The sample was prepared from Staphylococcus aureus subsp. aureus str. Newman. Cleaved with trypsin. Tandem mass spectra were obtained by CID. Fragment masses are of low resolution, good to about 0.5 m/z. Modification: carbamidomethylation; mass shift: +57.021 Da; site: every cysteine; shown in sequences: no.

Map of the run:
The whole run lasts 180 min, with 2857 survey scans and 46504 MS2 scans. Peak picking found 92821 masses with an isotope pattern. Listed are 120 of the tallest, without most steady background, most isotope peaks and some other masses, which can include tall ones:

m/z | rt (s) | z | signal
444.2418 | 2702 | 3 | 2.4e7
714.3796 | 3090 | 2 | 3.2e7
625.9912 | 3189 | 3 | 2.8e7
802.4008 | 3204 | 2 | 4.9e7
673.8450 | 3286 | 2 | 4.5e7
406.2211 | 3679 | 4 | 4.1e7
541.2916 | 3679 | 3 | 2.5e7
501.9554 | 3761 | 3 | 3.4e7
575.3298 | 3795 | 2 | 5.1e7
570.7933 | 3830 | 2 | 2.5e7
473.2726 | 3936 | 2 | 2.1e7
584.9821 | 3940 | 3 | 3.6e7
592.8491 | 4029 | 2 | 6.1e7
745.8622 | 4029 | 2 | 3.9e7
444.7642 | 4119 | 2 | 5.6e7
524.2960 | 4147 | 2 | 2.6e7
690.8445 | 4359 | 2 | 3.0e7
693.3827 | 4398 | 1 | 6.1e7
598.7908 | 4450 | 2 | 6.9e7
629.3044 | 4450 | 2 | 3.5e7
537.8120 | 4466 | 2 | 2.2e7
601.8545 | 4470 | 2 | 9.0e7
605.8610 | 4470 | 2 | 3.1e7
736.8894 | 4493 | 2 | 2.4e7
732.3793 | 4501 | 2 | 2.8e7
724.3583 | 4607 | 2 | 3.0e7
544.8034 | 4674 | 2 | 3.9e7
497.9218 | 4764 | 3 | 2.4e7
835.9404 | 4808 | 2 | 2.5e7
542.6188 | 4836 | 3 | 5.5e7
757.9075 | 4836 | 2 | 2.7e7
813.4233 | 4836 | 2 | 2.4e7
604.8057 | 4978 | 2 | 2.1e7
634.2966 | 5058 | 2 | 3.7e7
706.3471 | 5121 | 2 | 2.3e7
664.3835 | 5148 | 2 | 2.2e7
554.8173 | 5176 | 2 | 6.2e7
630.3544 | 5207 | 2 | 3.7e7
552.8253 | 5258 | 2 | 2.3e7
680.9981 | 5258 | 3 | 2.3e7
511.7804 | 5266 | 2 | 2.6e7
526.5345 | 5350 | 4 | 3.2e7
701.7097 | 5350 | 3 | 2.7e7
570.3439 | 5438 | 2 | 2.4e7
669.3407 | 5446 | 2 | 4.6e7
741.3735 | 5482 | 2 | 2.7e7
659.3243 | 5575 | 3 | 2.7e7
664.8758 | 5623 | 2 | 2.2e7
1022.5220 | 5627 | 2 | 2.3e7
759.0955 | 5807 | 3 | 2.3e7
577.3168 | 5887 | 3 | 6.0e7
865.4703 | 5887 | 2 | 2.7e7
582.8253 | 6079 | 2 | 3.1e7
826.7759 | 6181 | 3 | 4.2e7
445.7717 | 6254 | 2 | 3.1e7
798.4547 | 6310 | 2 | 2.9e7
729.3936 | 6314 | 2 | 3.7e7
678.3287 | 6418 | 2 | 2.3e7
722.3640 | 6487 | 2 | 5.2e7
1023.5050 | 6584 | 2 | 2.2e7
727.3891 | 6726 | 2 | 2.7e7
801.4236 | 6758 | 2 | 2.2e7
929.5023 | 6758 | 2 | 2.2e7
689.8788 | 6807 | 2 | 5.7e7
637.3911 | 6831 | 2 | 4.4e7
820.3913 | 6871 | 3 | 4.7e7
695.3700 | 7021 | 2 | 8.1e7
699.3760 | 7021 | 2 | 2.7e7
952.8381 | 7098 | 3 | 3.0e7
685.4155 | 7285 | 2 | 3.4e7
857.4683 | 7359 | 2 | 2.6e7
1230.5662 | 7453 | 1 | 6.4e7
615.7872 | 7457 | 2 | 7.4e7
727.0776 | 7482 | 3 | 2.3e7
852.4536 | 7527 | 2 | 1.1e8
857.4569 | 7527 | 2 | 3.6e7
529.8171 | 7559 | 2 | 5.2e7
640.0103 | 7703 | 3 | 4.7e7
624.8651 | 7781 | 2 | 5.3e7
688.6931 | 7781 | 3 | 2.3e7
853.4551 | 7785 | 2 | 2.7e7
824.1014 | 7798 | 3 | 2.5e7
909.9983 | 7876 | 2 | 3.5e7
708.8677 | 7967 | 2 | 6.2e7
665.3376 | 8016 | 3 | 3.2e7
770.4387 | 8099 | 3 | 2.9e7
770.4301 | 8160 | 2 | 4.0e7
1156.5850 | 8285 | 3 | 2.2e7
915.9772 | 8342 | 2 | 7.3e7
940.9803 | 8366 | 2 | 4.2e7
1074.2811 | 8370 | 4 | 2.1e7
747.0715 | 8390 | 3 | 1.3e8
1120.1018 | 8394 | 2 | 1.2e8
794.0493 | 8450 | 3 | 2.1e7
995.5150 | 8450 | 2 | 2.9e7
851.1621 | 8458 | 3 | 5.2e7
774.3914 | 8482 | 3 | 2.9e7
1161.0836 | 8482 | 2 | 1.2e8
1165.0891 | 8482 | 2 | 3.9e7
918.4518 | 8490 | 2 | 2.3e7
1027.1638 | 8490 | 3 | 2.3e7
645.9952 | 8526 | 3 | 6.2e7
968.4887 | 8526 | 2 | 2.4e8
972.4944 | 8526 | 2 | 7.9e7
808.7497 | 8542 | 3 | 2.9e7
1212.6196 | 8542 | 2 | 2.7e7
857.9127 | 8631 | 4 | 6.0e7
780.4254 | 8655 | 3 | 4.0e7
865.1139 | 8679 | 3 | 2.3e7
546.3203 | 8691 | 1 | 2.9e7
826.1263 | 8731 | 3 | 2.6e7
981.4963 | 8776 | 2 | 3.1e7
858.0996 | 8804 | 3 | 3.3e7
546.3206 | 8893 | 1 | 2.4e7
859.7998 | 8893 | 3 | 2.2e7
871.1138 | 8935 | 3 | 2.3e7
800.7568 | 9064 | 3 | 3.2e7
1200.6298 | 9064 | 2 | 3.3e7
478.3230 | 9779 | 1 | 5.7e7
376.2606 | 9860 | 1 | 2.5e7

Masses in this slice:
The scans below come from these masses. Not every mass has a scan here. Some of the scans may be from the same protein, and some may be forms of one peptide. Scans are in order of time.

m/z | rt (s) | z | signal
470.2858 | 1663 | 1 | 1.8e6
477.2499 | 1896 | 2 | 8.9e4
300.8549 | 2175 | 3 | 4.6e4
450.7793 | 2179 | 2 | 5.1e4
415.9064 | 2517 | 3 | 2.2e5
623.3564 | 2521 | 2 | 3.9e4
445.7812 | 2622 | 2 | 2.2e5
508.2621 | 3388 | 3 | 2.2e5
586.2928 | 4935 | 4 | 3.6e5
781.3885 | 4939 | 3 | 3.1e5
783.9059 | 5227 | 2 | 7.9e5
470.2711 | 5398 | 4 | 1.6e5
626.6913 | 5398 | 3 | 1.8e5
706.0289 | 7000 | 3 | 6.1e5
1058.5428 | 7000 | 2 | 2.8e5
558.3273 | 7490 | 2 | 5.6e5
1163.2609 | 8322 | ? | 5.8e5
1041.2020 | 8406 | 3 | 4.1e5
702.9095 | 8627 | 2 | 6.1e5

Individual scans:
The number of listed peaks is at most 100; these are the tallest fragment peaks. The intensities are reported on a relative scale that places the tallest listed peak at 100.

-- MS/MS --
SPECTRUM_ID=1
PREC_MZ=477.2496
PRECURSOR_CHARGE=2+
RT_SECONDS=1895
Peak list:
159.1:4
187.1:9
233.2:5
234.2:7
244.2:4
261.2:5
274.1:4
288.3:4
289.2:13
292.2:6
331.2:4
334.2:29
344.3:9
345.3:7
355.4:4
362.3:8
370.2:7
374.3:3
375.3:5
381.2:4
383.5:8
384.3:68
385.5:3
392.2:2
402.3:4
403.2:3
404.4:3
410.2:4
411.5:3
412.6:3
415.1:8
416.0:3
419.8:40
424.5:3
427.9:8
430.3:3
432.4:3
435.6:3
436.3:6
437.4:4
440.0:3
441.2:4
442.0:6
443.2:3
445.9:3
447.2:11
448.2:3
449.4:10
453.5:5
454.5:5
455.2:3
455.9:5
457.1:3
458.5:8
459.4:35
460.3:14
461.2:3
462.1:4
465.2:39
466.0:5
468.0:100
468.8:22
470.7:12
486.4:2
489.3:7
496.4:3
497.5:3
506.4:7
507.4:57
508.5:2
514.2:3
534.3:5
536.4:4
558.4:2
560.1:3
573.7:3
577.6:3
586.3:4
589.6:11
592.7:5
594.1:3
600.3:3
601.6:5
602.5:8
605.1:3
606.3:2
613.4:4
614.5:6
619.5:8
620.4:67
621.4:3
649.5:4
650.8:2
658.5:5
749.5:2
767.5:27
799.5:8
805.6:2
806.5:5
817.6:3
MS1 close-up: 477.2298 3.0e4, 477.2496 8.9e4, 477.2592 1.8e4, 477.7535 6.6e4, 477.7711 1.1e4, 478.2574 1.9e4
Rank 1: DAFLSQHK[+8.0142] 99%
Source protein: Penicillin binding protein 2 (pbpB, A0A0H3KCS5)
Assignments: 187.1 b2 | 292.2 y2 | 334.2 b3 | 384.3 y6++ | 402.3 y3-H2O | 419.8 y7++ | 447.2 b4 | 448.2 b4 isotope | 468.0 p-H2O++ | 489.3 y4-H2O | 507.4 y4 | 508.5 y4 isotope | 534.3 b5 | 620.4 y5 | 621.4 y5 isotope | 749.5 y6-H2O | 767.5 y6

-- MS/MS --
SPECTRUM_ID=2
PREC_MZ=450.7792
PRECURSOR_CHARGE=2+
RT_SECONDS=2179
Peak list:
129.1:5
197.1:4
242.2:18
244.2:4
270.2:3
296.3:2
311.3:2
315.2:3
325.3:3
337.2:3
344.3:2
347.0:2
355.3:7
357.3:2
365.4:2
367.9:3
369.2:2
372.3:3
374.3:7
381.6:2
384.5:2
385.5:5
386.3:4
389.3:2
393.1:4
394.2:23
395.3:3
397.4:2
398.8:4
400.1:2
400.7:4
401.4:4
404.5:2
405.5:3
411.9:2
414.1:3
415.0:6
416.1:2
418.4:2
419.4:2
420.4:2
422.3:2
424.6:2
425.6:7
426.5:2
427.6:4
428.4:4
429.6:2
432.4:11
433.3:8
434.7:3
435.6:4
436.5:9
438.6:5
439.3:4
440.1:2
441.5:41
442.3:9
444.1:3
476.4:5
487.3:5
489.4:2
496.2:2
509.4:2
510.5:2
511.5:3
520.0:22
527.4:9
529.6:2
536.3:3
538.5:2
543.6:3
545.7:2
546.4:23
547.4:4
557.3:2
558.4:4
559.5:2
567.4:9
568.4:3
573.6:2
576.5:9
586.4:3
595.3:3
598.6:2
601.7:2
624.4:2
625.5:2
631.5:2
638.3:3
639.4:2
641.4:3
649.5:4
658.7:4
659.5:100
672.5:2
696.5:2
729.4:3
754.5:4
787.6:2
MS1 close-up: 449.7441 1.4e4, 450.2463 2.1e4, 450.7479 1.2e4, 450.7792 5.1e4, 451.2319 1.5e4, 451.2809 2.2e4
Rank 1: LKLGDNIK 99%
Source protein: Uncharacterized protein (NWMN_0685, A0A0H3K7J3)
Assignments: 242.2 b2 | 355.3 b3 | 374.3 y3 | 394.2 y7++ or b4-H2O | 441.5 p-H2O++ | 509.4 b5-H2O | 527.4 b5 | 546.4 y5 | 547.4 y5 isotope | 624.4 b6-NH3 | 659.5 y6 | 754.5 b7 | 787.6 y7

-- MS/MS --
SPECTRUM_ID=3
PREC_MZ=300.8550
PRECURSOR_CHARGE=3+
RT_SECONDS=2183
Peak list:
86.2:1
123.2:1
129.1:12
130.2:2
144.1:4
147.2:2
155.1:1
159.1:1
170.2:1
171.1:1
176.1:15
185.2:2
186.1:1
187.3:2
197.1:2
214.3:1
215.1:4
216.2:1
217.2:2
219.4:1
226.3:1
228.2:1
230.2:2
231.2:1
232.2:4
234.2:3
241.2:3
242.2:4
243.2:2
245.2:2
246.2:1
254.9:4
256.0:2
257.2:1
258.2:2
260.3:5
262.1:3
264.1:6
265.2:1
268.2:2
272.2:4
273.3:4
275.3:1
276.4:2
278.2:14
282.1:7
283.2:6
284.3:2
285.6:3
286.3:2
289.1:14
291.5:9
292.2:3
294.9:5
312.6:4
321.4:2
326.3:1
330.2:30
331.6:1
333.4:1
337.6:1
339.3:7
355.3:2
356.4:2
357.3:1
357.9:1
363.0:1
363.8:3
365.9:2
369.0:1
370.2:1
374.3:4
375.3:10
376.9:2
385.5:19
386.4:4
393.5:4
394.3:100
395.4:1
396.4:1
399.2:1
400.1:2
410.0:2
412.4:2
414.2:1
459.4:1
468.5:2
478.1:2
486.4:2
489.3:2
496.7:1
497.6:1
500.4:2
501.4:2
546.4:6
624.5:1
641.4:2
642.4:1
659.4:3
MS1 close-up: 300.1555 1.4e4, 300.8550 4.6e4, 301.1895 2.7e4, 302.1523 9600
The same neutral mass as scan 2, at another charge and at about the same time. Shared peaks include scan 2's b3, y3, y5 and y6.
Rank 1: LKLGDNIK 99%
Source protein: Uncharacterized protein (NWMN_0685, A0A0H3K7J3)
Assignments: 129.1 y1-H2O | 147.2 y1 | 245.2 y4++ | 260.3 y2 | 330.2 y6++ | 355.3 b3 | 374.3 y3 | 385.5 y7-H2O++ | 394.3 y7++ | 412.4 b4 | 489.3 y4 | 546.4 y5 | 659.4 y6

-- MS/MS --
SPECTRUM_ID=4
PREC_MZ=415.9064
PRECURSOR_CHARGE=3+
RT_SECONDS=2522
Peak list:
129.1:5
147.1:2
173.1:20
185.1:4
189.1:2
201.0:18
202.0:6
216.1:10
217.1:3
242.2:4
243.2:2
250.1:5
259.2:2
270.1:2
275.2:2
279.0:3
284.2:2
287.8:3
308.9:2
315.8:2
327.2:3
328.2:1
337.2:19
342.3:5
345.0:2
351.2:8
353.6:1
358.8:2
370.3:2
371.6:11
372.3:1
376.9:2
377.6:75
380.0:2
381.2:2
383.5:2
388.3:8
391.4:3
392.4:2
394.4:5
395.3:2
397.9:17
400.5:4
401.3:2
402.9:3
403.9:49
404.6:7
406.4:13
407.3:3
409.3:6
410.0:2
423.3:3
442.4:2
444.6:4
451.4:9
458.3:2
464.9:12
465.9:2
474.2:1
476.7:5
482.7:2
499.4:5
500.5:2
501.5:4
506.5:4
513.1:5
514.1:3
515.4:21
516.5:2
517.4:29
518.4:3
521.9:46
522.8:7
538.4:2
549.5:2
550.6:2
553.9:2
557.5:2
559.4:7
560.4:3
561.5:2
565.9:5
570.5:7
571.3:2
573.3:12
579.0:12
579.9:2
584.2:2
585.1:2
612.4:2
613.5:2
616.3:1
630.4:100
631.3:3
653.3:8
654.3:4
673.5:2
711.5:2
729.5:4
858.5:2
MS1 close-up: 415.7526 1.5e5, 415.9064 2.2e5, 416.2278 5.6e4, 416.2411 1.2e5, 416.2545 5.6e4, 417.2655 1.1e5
Rank 1: DTKIDGVEIKK 99%
Source protein: Uncharacterized protein SAV1226 (SAV1226, Q99UP2)
Assignments: 173.1 b3++ | 315.8 b6++ | 337.2 y6++ | 377.6 y10+++ | 388.3 y3 | 451.4 y8++ | 458.3 b4 | 499.4 y4-H2O | 500.5 y4-H2O isotope | 515.4 y9++ | 517.4 y4 | 518.4 y4 isotope | 565.9 y10++ | 573.3 b5 | 630.4 b6 | 631.3 b6 isotope | 673.5 y6 | 729.5 b7

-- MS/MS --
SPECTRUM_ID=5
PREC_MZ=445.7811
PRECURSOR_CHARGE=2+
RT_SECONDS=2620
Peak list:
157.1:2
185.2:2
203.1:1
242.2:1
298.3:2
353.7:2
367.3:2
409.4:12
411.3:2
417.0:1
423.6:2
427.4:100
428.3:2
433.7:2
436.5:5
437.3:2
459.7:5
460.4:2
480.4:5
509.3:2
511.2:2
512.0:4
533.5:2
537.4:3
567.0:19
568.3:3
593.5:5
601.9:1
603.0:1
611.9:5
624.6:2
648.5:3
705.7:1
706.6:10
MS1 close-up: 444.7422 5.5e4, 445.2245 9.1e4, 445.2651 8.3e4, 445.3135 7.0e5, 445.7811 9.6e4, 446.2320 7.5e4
Rank 1: AIILPNNK[+8.0142] 50%; alternatively anything else 50%
Source protein: Uncharacterized protein SAV1226 (SAV1226, Q99UP2), if the peptide is right
Assignments: 480.4 y4 | 593.5 y5 | 706.6 y6

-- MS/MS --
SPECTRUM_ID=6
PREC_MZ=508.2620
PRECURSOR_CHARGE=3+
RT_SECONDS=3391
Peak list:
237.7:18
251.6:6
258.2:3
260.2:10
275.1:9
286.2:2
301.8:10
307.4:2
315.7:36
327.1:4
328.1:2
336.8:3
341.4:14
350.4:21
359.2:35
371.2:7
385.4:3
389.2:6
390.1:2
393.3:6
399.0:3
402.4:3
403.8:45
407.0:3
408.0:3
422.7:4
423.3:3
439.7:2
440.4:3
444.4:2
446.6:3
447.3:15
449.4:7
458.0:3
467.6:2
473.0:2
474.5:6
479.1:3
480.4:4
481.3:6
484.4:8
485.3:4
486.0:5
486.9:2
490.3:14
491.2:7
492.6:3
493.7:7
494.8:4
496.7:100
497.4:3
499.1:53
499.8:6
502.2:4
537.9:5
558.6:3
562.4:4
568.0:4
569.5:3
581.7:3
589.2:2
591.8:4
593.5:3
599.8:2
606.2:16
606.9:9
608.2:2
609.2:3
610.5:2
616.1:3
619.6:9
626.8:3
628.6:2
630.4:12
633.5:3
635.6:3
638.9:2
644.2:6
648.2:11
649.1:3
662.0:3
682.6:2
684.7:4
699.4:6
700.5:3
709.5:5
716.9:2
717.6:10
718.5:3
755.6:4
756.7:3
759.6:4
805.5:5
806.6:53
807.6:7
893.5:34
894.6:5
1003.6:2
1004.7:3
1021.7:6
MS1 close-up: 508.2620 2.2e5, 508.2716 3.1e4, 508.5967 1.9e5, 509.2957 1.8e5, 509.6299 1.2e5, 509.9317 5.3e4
Rank 1: HHNIQSPFLYMK[+8.0142] 99%
Source protein: Uncharacterized protein (NWMN_0685, A0A0H3K7J3)
Assignments: 275.1 b2 | 286.2 y2 | 315.7 b5++ | 350.4 b6-H2O++ | 359.2 b6++ or b9+++ | 389.2 b3 | 390.1 b3 isotope | 403.8 y6++ | 447.3 y7++ | 449.4 y3 | 484.4 b4-H2O | 562.4 y4 | 619.6 b10++ | 630.4 b5 | 709.5 y5 | 717.6 b6 | 718.5 b6 isotope | 806.6 y6 | 807.6 y6 isotope | 893.5 y7 | 894.6 y7 isotope | 1021.7 y8

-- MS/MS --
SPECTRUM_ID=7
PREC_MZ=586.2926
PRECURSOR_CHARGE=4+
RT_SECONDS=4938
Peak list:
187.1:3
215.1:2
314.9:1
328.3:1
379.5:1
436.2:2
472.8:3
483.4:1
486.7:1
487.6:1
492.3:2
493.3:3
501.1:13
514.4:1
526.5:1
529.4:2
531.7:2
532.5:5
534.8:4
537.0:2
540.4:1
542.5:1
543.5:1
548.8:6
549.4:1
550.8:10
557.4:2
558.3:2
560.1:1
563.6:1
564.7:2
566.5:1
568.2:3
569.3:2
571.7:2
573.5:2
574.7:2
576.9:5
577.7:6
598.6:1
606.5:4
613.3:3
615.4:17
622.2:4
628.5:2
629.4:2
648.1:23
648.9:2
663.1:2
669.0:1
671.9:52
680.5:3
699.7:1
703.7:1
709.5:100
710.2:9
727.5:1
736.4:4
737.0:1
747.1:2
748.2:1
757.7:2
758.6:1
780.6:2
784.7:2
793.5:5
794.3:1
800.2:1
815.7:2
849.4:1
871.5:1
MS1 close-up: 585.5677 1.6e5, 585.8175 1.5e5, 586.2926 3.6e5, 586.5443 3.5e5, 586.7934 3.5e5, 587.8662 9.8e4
Rank 1: FRPINENELEVGAFKDVNHN 99%
Source protein: Uncharacterized protein (NWMN_0685, A0A0H3K7J3)
Assignments: 472.8 y8++ | 501.1 b8++ or y9++ | 550.8 y10++ | 557.4 b9++ | 615.4 y11++ | 628.5 b5 | 671.9 y12++ | 680.5 y18+++ | 736.4 y13++ | 793.5 y14++

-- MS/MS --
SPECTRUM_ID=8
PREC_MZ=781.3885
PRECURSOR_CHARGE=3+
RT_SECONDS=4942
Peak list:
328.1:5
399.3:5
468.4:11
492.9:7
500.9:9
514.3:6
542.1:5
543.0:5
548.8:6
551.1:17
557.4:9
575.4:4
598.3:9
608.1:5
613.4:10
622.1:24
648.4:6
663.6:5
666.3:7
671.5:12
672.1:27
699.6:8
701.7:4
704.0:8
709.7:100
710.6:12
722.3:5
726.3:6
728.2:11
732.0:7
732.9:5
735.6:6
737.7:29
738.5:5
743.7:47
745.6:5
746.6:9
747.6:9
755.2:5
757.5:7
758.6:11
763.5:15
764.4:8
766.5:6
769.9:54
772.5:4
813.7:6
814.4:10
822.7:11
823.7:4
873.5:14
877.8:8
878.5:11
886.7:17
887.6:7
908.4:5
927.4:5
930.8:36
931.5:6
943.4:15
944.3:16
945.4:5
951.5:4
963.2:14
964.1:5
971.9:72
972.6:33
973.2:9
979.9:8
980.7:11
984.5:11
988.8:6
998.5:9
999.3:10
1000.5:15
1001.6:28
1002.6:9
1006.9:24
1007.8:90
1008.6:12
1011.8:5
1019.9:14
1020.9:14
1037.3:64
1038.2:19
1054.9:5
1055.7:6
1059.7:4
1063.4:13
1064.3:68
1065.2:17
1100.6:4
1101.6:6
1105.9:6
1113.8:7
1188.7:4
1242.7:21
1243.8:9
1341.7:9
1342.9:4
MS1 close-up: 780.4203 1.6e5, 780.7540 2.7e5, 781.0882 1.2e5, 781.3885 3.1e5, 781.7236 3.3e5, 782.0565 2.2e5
Same neutral mass as scan 7, in a different charge state and at about the same time. Recurring here: scan 7's b9++, y10++ and y12++.
Rank 1: FRPINENELEVGAFKDVNHN 99%
Source protein: Uncharacterized protein (NWMN_0685, A0A0H3K7J3)
Assignments: 500.9 b8++ | 514.3 b4 | 551.1 y10++ | 557.4 b9++ | 598.3 y5 | 622.1 b10++ | 671.5 b11++ | 672.1 y12++ | 735.6 b13++ | 737.7 b19+++ | 757.5 b6 | 873.5 y7 | 930.8 b16++ | 944.3 y8 | 945.4 y8 isotope | 971.9 y17++ | 979.9 b17++ | 984.5 y9-NH3 | 1000.5 b8 | 1001.6 y9 | 1002.6 y9 isotope | 1019.9 y18++ | 1037.3 b18++ | 1100.6 y10 | 1113.8 b9 | 1242.7 b10 | 1243.8 b10 isotope | 1341.7 b11

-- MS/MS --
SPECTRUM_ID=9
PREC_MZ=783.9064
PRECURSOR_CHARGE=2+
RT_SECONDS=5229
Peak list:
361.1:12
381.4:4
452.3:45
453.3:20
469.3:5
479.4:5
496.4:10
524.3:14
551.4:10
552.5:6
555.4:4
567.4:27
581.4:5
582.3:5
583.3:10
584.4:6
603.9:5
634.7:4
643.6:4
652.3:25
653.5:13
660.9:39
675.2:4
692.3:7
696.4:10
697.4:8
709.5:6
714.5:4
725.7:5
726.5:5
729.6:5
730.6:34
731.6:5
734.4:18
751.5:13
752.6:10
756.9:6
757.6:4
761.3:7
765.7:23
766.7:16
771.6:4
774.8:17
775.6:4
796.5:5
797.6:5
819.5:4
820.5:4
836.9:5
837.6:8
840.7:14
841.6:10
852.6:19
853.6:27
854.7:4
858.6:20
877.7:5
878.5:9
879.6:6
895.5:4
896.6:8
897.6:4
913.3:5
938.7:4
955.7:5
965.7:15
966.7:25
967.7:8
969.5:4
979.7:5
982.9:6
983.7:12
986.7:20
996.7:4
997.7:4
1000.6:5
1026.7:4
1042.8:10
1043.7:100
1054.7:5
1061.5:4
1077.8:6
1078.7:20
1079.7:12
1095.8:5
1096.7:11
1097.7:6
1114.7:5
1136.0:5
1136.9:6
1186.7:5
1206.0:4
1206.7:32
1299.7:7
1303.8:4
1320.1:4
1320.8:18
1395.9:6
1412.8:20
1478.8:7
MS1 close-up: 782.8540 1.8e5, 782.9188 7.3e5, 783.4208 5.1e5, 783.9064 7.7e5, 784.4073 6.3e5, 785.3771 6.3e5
Rank 1: VFNYGQQYGELIK[+8.0142] 99%
Source protein: Uncharacterized protein SAV1226 (SAV1226, Q99UP2)
Assignments: 381.4 y3 | 496.4 a4 | 524.3 b4 | 567.4 y5 | 581.4 b5 | 603.9 y10++ | 660.9 y11++ | 709.5 b6 | 730.6 y6 | 731.6 y6 isotope | 819.5 b7-H2O | 820.5 b7-NH3 | 837.6 b7 | 840.7 y7-H2O | 858.6 y7 | 986.7 y8 | 1000.6 b8 | 1026.7 y9-NH3 | 1043.7 y9 | 1186.7 b10 | 1206.7 y10 | 1299.7 b11 | 1303.8 y11-NH3 | 1320.8 y11 | 1412.8 b12

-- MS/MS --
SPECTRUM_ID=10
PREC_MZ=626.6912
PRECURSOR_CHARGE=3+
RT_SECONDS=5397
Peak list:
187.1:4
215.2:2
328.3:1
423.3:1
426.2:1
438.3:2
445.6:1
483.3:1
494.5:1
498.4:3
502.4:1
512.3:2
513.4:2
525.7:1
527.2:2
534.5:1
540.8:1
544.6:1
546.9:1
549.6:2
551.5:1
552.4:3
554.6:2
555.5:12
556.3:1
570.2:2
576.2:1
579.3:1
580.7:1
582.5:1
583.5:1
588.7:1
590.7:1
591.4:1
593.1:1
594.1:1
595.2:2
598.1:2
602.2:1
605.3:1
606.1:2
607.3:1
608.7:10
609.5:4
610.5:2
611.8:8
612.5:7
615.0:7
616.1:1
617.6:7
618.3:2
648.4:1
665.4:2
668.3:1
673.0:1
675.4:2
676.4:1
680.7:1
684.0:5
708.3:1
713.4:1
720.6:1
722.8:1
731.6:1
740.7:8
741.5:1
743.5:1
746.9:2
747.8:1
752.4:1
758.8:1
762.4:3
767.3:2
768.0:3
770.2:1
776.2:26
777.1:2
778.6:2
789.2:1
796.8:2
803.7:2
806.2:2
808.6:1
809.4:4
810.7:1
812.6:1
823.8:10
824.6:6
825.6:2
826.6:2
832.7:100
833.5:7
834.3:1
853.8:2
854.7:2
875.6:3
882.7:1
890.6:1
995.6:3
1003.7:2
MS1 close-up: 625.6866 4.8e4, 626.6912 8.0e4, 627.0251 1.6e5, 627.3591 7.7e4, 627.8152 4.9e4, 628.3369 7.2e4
Rank 1: TIIALQHLLLNYNHSK 99%
Source protein: ADP-ribose pyrophosphatase (NWMN_1407, A0A0H3K893)
Assignments: 187.1 a2 | 215.2 b2 | 555.5 y14+++ | 684.0 y11++ | 740.7 y12++ | 762.4 y6 | 776.2 y13++ | 823.8 y14-H2O++ or y14-NH3++ | 832.7 y14++ | 875.6 y7

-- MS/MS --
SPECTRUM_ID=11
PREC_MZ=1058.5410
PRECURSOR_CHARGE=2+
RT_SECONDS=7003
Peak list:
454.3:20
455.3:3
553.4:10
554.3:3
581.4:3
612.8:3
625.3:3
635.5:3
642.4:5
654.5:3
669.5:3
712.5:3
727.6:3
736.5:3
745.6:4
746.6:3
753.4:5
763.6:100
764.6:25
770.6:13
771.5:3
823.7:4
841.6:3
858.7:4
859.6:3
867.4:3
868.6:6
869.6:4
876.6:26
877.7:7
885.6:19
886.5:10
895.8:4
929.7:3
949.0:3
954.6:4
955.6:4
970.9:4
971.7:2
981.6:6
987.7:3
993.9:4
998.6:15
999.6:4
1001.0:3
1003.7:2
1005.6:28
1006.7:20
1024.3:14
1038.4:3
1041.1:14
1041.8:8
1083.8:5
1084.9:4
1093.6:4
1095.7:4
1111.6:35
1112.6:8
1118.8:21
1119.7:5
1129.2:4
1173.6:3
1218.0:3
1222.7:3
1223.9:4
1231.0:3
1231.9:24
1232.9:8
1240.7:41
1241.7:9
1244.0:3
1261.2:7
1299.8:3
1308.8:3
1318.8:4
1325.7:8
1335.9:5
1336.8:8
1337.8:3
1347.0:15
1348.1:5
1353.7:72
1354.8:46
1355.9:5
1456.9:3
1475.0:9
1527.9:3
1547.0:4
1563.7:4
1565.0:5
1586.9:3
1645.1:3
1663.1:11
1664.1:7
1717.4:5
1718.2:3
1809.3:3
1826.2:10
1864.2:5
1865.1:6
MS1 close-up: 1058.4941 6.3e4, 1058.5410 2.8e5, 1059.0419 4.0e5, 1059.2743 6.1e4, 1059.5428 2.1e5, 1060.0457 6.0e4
Rank 1: HDFNQQDLIEIPIVYGSK 99%
Source protein: Uncharacterized protein (NWMN_0685, A0A0H3K7J3)
Assignments: 454.3 y4 | 455.3 y4 isotope | 553.4 y5 | 554.3 y5 isotope | 625.3 b5-NH3 | 642.4 b5 | 745.6 y7-H2O | 753.4 b6-NH3 | 763.6 y7 | 764.6 y7 isotope | 770.6 b6 | 771.5 b6 isotope | 858.7 y8-H2O | 867.4 b7-H2O | 876.6 y8 | 877.7 y8 isotope | 885.6 b7 | 886.5 b7 isotope | 981.6 b8-NH3 | 987.7 y9-H2O | 998.6 b8 | 999.6 b8 isotope | 1005.6 y9 | 1006.7 y9 isotope | 1093.6 b9-H2O | 1111.6 b9 | 1112.6 b9 isotope | 1118.8 y10 | 1119.7 y10 isotope | 1222.7 b10-H2O | 1231.9 y11 | 1232.9 y11 isotope | 1240.7 b10 | 1241.7 b10 isotope | 1335.9 b11-H2O | 1336.8 b11-NH3 | 1337.8 b11-NH3 isotope | 1347.0 y12 | 1348.1 y12 isotope | 1353.7 b11 | 1354.8 b11 isotope | 1456.9 y13-H2O | 1475.0 y13 | 1547.0 b13-NH3 | 1645.1 b14-H2O | 1663.1 b14 | 1664.1 b14 isotope | 1826.2 b15 | 1864.2 y16

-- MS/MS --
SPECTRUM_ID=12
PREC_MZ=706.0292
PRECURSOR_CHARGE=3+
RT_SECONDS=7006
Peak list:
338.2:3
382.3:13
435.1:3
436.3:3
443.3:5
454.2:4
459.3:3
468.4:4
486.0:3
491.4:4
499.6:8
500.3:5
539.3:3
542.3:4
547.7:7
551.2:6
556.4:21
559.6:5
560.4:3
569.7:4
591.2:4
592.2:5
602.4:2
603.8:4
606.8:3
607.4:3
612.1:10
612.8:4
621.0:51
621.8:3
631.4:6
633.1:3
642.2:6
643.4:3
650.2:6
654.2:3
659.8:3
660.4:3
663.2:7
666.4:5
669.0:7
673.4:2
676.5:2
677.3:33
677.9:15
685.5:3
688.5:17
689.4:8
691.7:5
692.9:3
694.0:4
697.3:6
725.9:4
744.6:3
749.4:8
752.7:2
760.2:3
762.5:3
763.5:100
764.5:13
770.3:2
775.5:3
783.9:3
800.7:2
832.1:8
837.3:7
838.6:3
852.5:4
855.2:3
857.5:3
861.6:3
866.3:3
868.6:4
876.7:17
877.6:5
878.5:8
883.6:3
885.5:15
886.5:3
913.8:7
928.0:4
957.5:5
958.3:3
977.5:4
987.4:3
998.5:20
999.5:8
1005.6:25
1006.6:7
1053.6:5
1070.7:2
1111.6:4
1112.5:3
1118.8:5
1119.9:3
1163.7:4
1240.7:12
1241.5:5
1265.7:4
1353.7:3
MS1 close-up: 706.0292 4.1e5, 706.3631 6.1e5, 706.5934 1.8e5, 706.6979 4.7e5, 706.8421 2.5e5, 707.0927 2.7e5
The same neutral mass as scan 11, at another charge and at about the same time. The peaks in common include scan 11's b8, b9, b10, b11, y7, y8, y9 and y10.
Rank 1: HDFNQQDLIEIPIVYGSK 99%
Source protein: Uncharacterized protein (NWMN_0685, A0A0H3K7J3)
Assignments: 382.3 b3-H2O or y7++ | 436.3 y4-H2O | 556.4 b9++ | 612.1 b10-H2O++ | 621.0 b10++ | 666.4 y6 | 677.3 b11++ | 725.9 b12++ | 763.5 y7 | 764.5 y7 isotope | 876.7 y8 | 877.6 y8 isotope | 885.5 b7 | 886.5 b7 isotope | 998.5 b8 | 999.5 b8 isotope | 1005.6 y9 | 1006.6 y9 isotope | 1111.6 b9 | 1112.5 b9 isotope | 1118.8 y10 | 1119.9 y10 isotope | 1240.7 b10 | 1241.5 b10 isotope | 1353.7 b11

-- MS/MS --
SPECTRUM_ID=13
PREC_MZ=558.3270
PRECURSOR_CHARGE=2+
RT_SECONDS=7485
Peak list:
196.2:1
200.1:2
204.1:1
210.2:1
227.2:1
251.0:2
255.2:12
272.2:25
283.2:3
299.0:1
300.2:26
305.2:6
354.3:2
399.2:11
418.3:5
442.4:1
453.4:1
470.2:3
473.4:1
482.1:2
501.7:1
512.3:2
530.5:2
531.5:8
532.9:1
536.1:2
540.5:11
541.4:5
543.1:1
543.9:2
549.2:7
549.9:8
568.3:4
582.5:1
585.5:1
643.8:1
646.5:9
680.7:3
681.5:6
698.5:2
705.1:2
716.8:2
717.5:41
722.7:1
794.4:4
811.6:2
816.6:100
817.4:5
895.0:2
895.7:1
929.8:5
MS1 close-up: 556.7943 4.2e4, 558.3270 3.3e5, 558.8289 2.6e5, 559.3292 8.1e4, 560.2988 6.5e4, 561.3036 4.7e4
Rank 1: WLVAIEEKK 98%
Source protein: Uncharacterized protein (NCTC10702_02310, A0A380EHV5)
Assignments: 272.2 a2 | 283.2 b2-NH3 | 300.2 b2 | 399.2 b3 | 470.2 b4 | 646.5 y5 | 717.5 y6 | 816.6 y7 | 929.8 y8

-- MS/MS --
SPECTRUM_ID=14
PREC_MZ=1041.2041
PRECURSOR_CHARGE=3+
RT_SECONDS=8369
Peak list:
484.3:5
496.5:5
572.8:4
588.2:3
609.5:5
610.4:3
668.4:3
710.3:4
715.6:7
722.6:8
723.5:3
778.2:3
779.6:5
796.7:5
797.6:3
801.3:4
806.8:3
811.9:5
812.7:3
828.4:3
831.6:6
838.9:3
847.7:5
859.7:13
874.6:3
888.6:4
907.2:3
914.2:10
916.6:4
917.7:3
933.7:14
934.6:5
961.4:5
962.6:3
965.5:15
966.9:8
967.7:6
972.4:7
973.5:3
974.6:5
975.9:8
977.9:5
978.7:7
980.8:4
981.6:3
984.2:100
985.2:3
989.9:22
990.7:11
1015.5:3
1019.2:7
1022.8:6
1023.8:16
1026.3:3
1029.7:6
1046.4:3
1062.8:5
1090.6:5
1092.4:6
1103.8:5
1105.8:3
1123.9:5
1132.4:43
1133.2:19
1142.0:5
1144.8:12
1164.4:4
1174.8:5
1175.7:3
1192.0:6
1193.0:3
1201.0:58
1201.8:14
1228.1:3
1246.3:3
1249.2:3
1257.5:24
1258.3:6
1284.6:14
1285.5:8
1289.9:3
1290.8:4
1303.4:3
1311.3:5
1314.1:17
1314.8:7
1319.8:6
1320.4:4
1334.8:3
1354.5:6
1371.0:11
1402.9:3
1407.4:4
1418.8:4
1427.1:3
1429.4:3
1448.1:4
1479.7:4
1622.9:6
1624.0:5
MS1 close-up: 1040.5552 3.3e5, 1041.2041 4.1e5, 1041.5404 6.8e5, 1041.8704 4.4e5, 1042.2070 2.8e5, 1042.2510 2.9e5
Rank 1: GDPIILLHGLDGNLAGFEDLQHQLASSYK 99%
Source protein: Uncharacterized protein (NWMN_0587, A0A0H3K7A9)
Assignments: 484.3 y4 | 496.5 b5 | 609.5 b6 | 722.6 b7 | 723.5 b7 isotope | 847.7 y15++ | 859.7 b8 | 914.2 y25+++ | 933.7 y8 | 934.6 y8 isotope | 965.5 b19-H2O++ | 974.6 b19++ | 984.2 y27+++ | 989.9 y18++ | 1029.7 b10 | 1103.8 y20++ | 1132.4 y21++ | 1144.8 b11 | 1174.8 y10 | 1175.7 y10 isotope | 1201.0 y22++ | 1257.5 y23++ | 1284.6 b24++ | 1289.9 y11 | 1314.1 y24++ | 1418.8 y12 | 1622.9 y14 | 1624.0 y14 isotope

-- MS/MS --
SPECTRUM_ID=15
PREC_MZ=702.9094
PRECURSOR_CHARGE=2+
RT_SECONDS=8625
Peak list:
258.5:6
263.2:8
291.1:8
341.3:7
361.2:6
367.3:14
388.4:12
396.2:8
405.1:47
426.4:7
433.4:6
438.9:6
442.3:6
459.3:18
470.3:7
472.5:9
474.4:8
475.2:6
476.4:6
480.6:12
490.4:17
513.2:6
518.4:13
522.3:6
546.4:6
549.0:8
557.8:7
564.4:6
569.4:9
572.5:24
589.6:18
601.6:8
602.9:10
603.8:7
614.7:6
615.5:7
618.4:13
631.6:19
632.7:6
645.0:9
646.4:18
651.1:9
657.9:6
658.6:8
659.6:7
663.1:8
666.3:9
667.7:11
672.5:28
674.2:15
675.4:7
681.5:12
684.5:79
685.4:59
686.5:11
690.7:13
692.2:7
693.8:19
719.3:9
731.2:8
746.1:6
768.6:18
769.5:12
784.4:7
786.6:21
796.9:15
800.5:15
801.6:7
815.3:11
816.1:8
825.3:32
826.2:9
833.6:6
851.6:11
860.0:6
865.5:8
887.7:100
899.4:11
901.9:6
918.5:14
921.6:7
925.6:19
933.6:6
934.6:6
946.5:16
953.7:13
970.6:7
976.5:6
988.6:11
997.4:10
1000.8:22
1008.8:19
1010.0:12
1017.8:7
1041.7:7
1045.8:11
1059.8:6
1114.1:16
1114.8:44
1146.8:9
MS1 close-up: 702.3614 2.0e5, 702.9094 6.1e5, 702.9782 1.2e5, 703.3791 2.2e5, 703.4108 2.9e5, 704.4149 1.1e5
Rank 1: FKEIVLAKAEEK 45%; alternatively anything else 55%
Source protein: UPF0223 protein NCTC6133_01320 (NCTC6133_01320, A0A380DPH5), if the peptide is right
Assignments: 388.4 b3-NH3 | 476.4 y4 | 518.4 b4 | 589.6 a5 | 658.6 y6-NH3 | 675.4 y6 | 887.7 y8 | 1000.8 y9 or b9

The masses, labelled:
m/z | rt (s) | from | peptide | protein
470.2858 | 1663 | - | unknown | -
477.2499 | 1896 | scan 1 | DAFLSQHK[+8.0142] | pbpB
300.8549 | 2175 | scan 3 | LKLGDNIK | Uncharacterized protein (A0A0H3K7J3)
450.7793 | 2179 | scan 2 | LKLGDNIK | Uncharacterized protein (A0A0H3K7J3)
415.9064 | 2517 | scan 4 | DTKIDGVEIKK | SAV1226
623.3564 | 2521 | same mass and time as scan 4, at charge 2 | DTKIDGVEIKK | SAV1226
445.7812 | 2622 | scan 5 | AIILPNNK[+8.0142] (only a guess) | SAV1226, if the peptide is right
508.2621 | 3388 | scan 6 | HHNIQSPFLYMK[+8.0142] | Uncharacterized protein (A0A0H3K7J3)
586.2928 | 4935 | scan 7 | FRPINENELEVGAFKDVNHN | Uncharacterized protein (A0A0H3K7J3)
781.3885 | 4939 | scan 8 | FRPINENELEVGAFKDVNHN | Uncharacterized protein (A0A0H3K7J3)
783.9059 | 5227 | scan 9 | VFNYGQQYGELIK[+8.0142] | SAV1226
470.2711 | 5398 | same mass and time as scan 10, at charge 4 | TIIALQHLLLNYNHSK | ADP-ribose pyrophosphatase (A0A0H3K893)
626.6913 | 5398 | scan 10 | TIIALQHLLLNYNHSK | ADP-ribose pyrophosphatase (A0A0H3K893)
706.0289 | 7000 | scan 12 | HDFNQQDLIEIPIVYGSK | Uncharacterized protein (A0A0H3K7J3)
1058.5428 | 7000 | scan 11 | HDFNQQDLIEIPIVYGSK | Uncharacterized protein (A0A0H3K7J3)
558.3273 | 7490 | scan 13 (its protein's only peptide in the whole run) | WLVAIEEKK | Uncharacterized protein (A0A380EHV5) (rests on one peptide)
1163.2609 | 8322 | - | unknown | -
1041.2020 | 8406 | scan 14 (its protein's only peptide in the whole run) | GDPIILLHGLDGNLAGFEDLQHQLASSYK | Uncharacterized protein (A0A0H3K7A9) (rests on one peptide)
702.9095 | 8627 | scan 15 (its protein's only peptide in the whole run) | FKEIVLAKAEEK (only a guess) | UPF0223 protein NCTC6133_01320 (A0A380DPH5), if the peptide is right (rests on one peptide)

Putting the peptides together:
- Scans 2, 3, 6, 7, 8, 11 and 12: 4 peptides of Uncharacterized protein (NWMN_0685, A0A0H3K7J3). These scans cover residues 64-75, 87-104 and 209-236 of its 236 residues.
- Scans 4 and 9: 2 peptides of Uncharacterized protein SAV1226 (SAV1226, Q99UP2). These scans cover residues 291-303 and 455-465 of its 548 residues. Scan 5 may belong here too.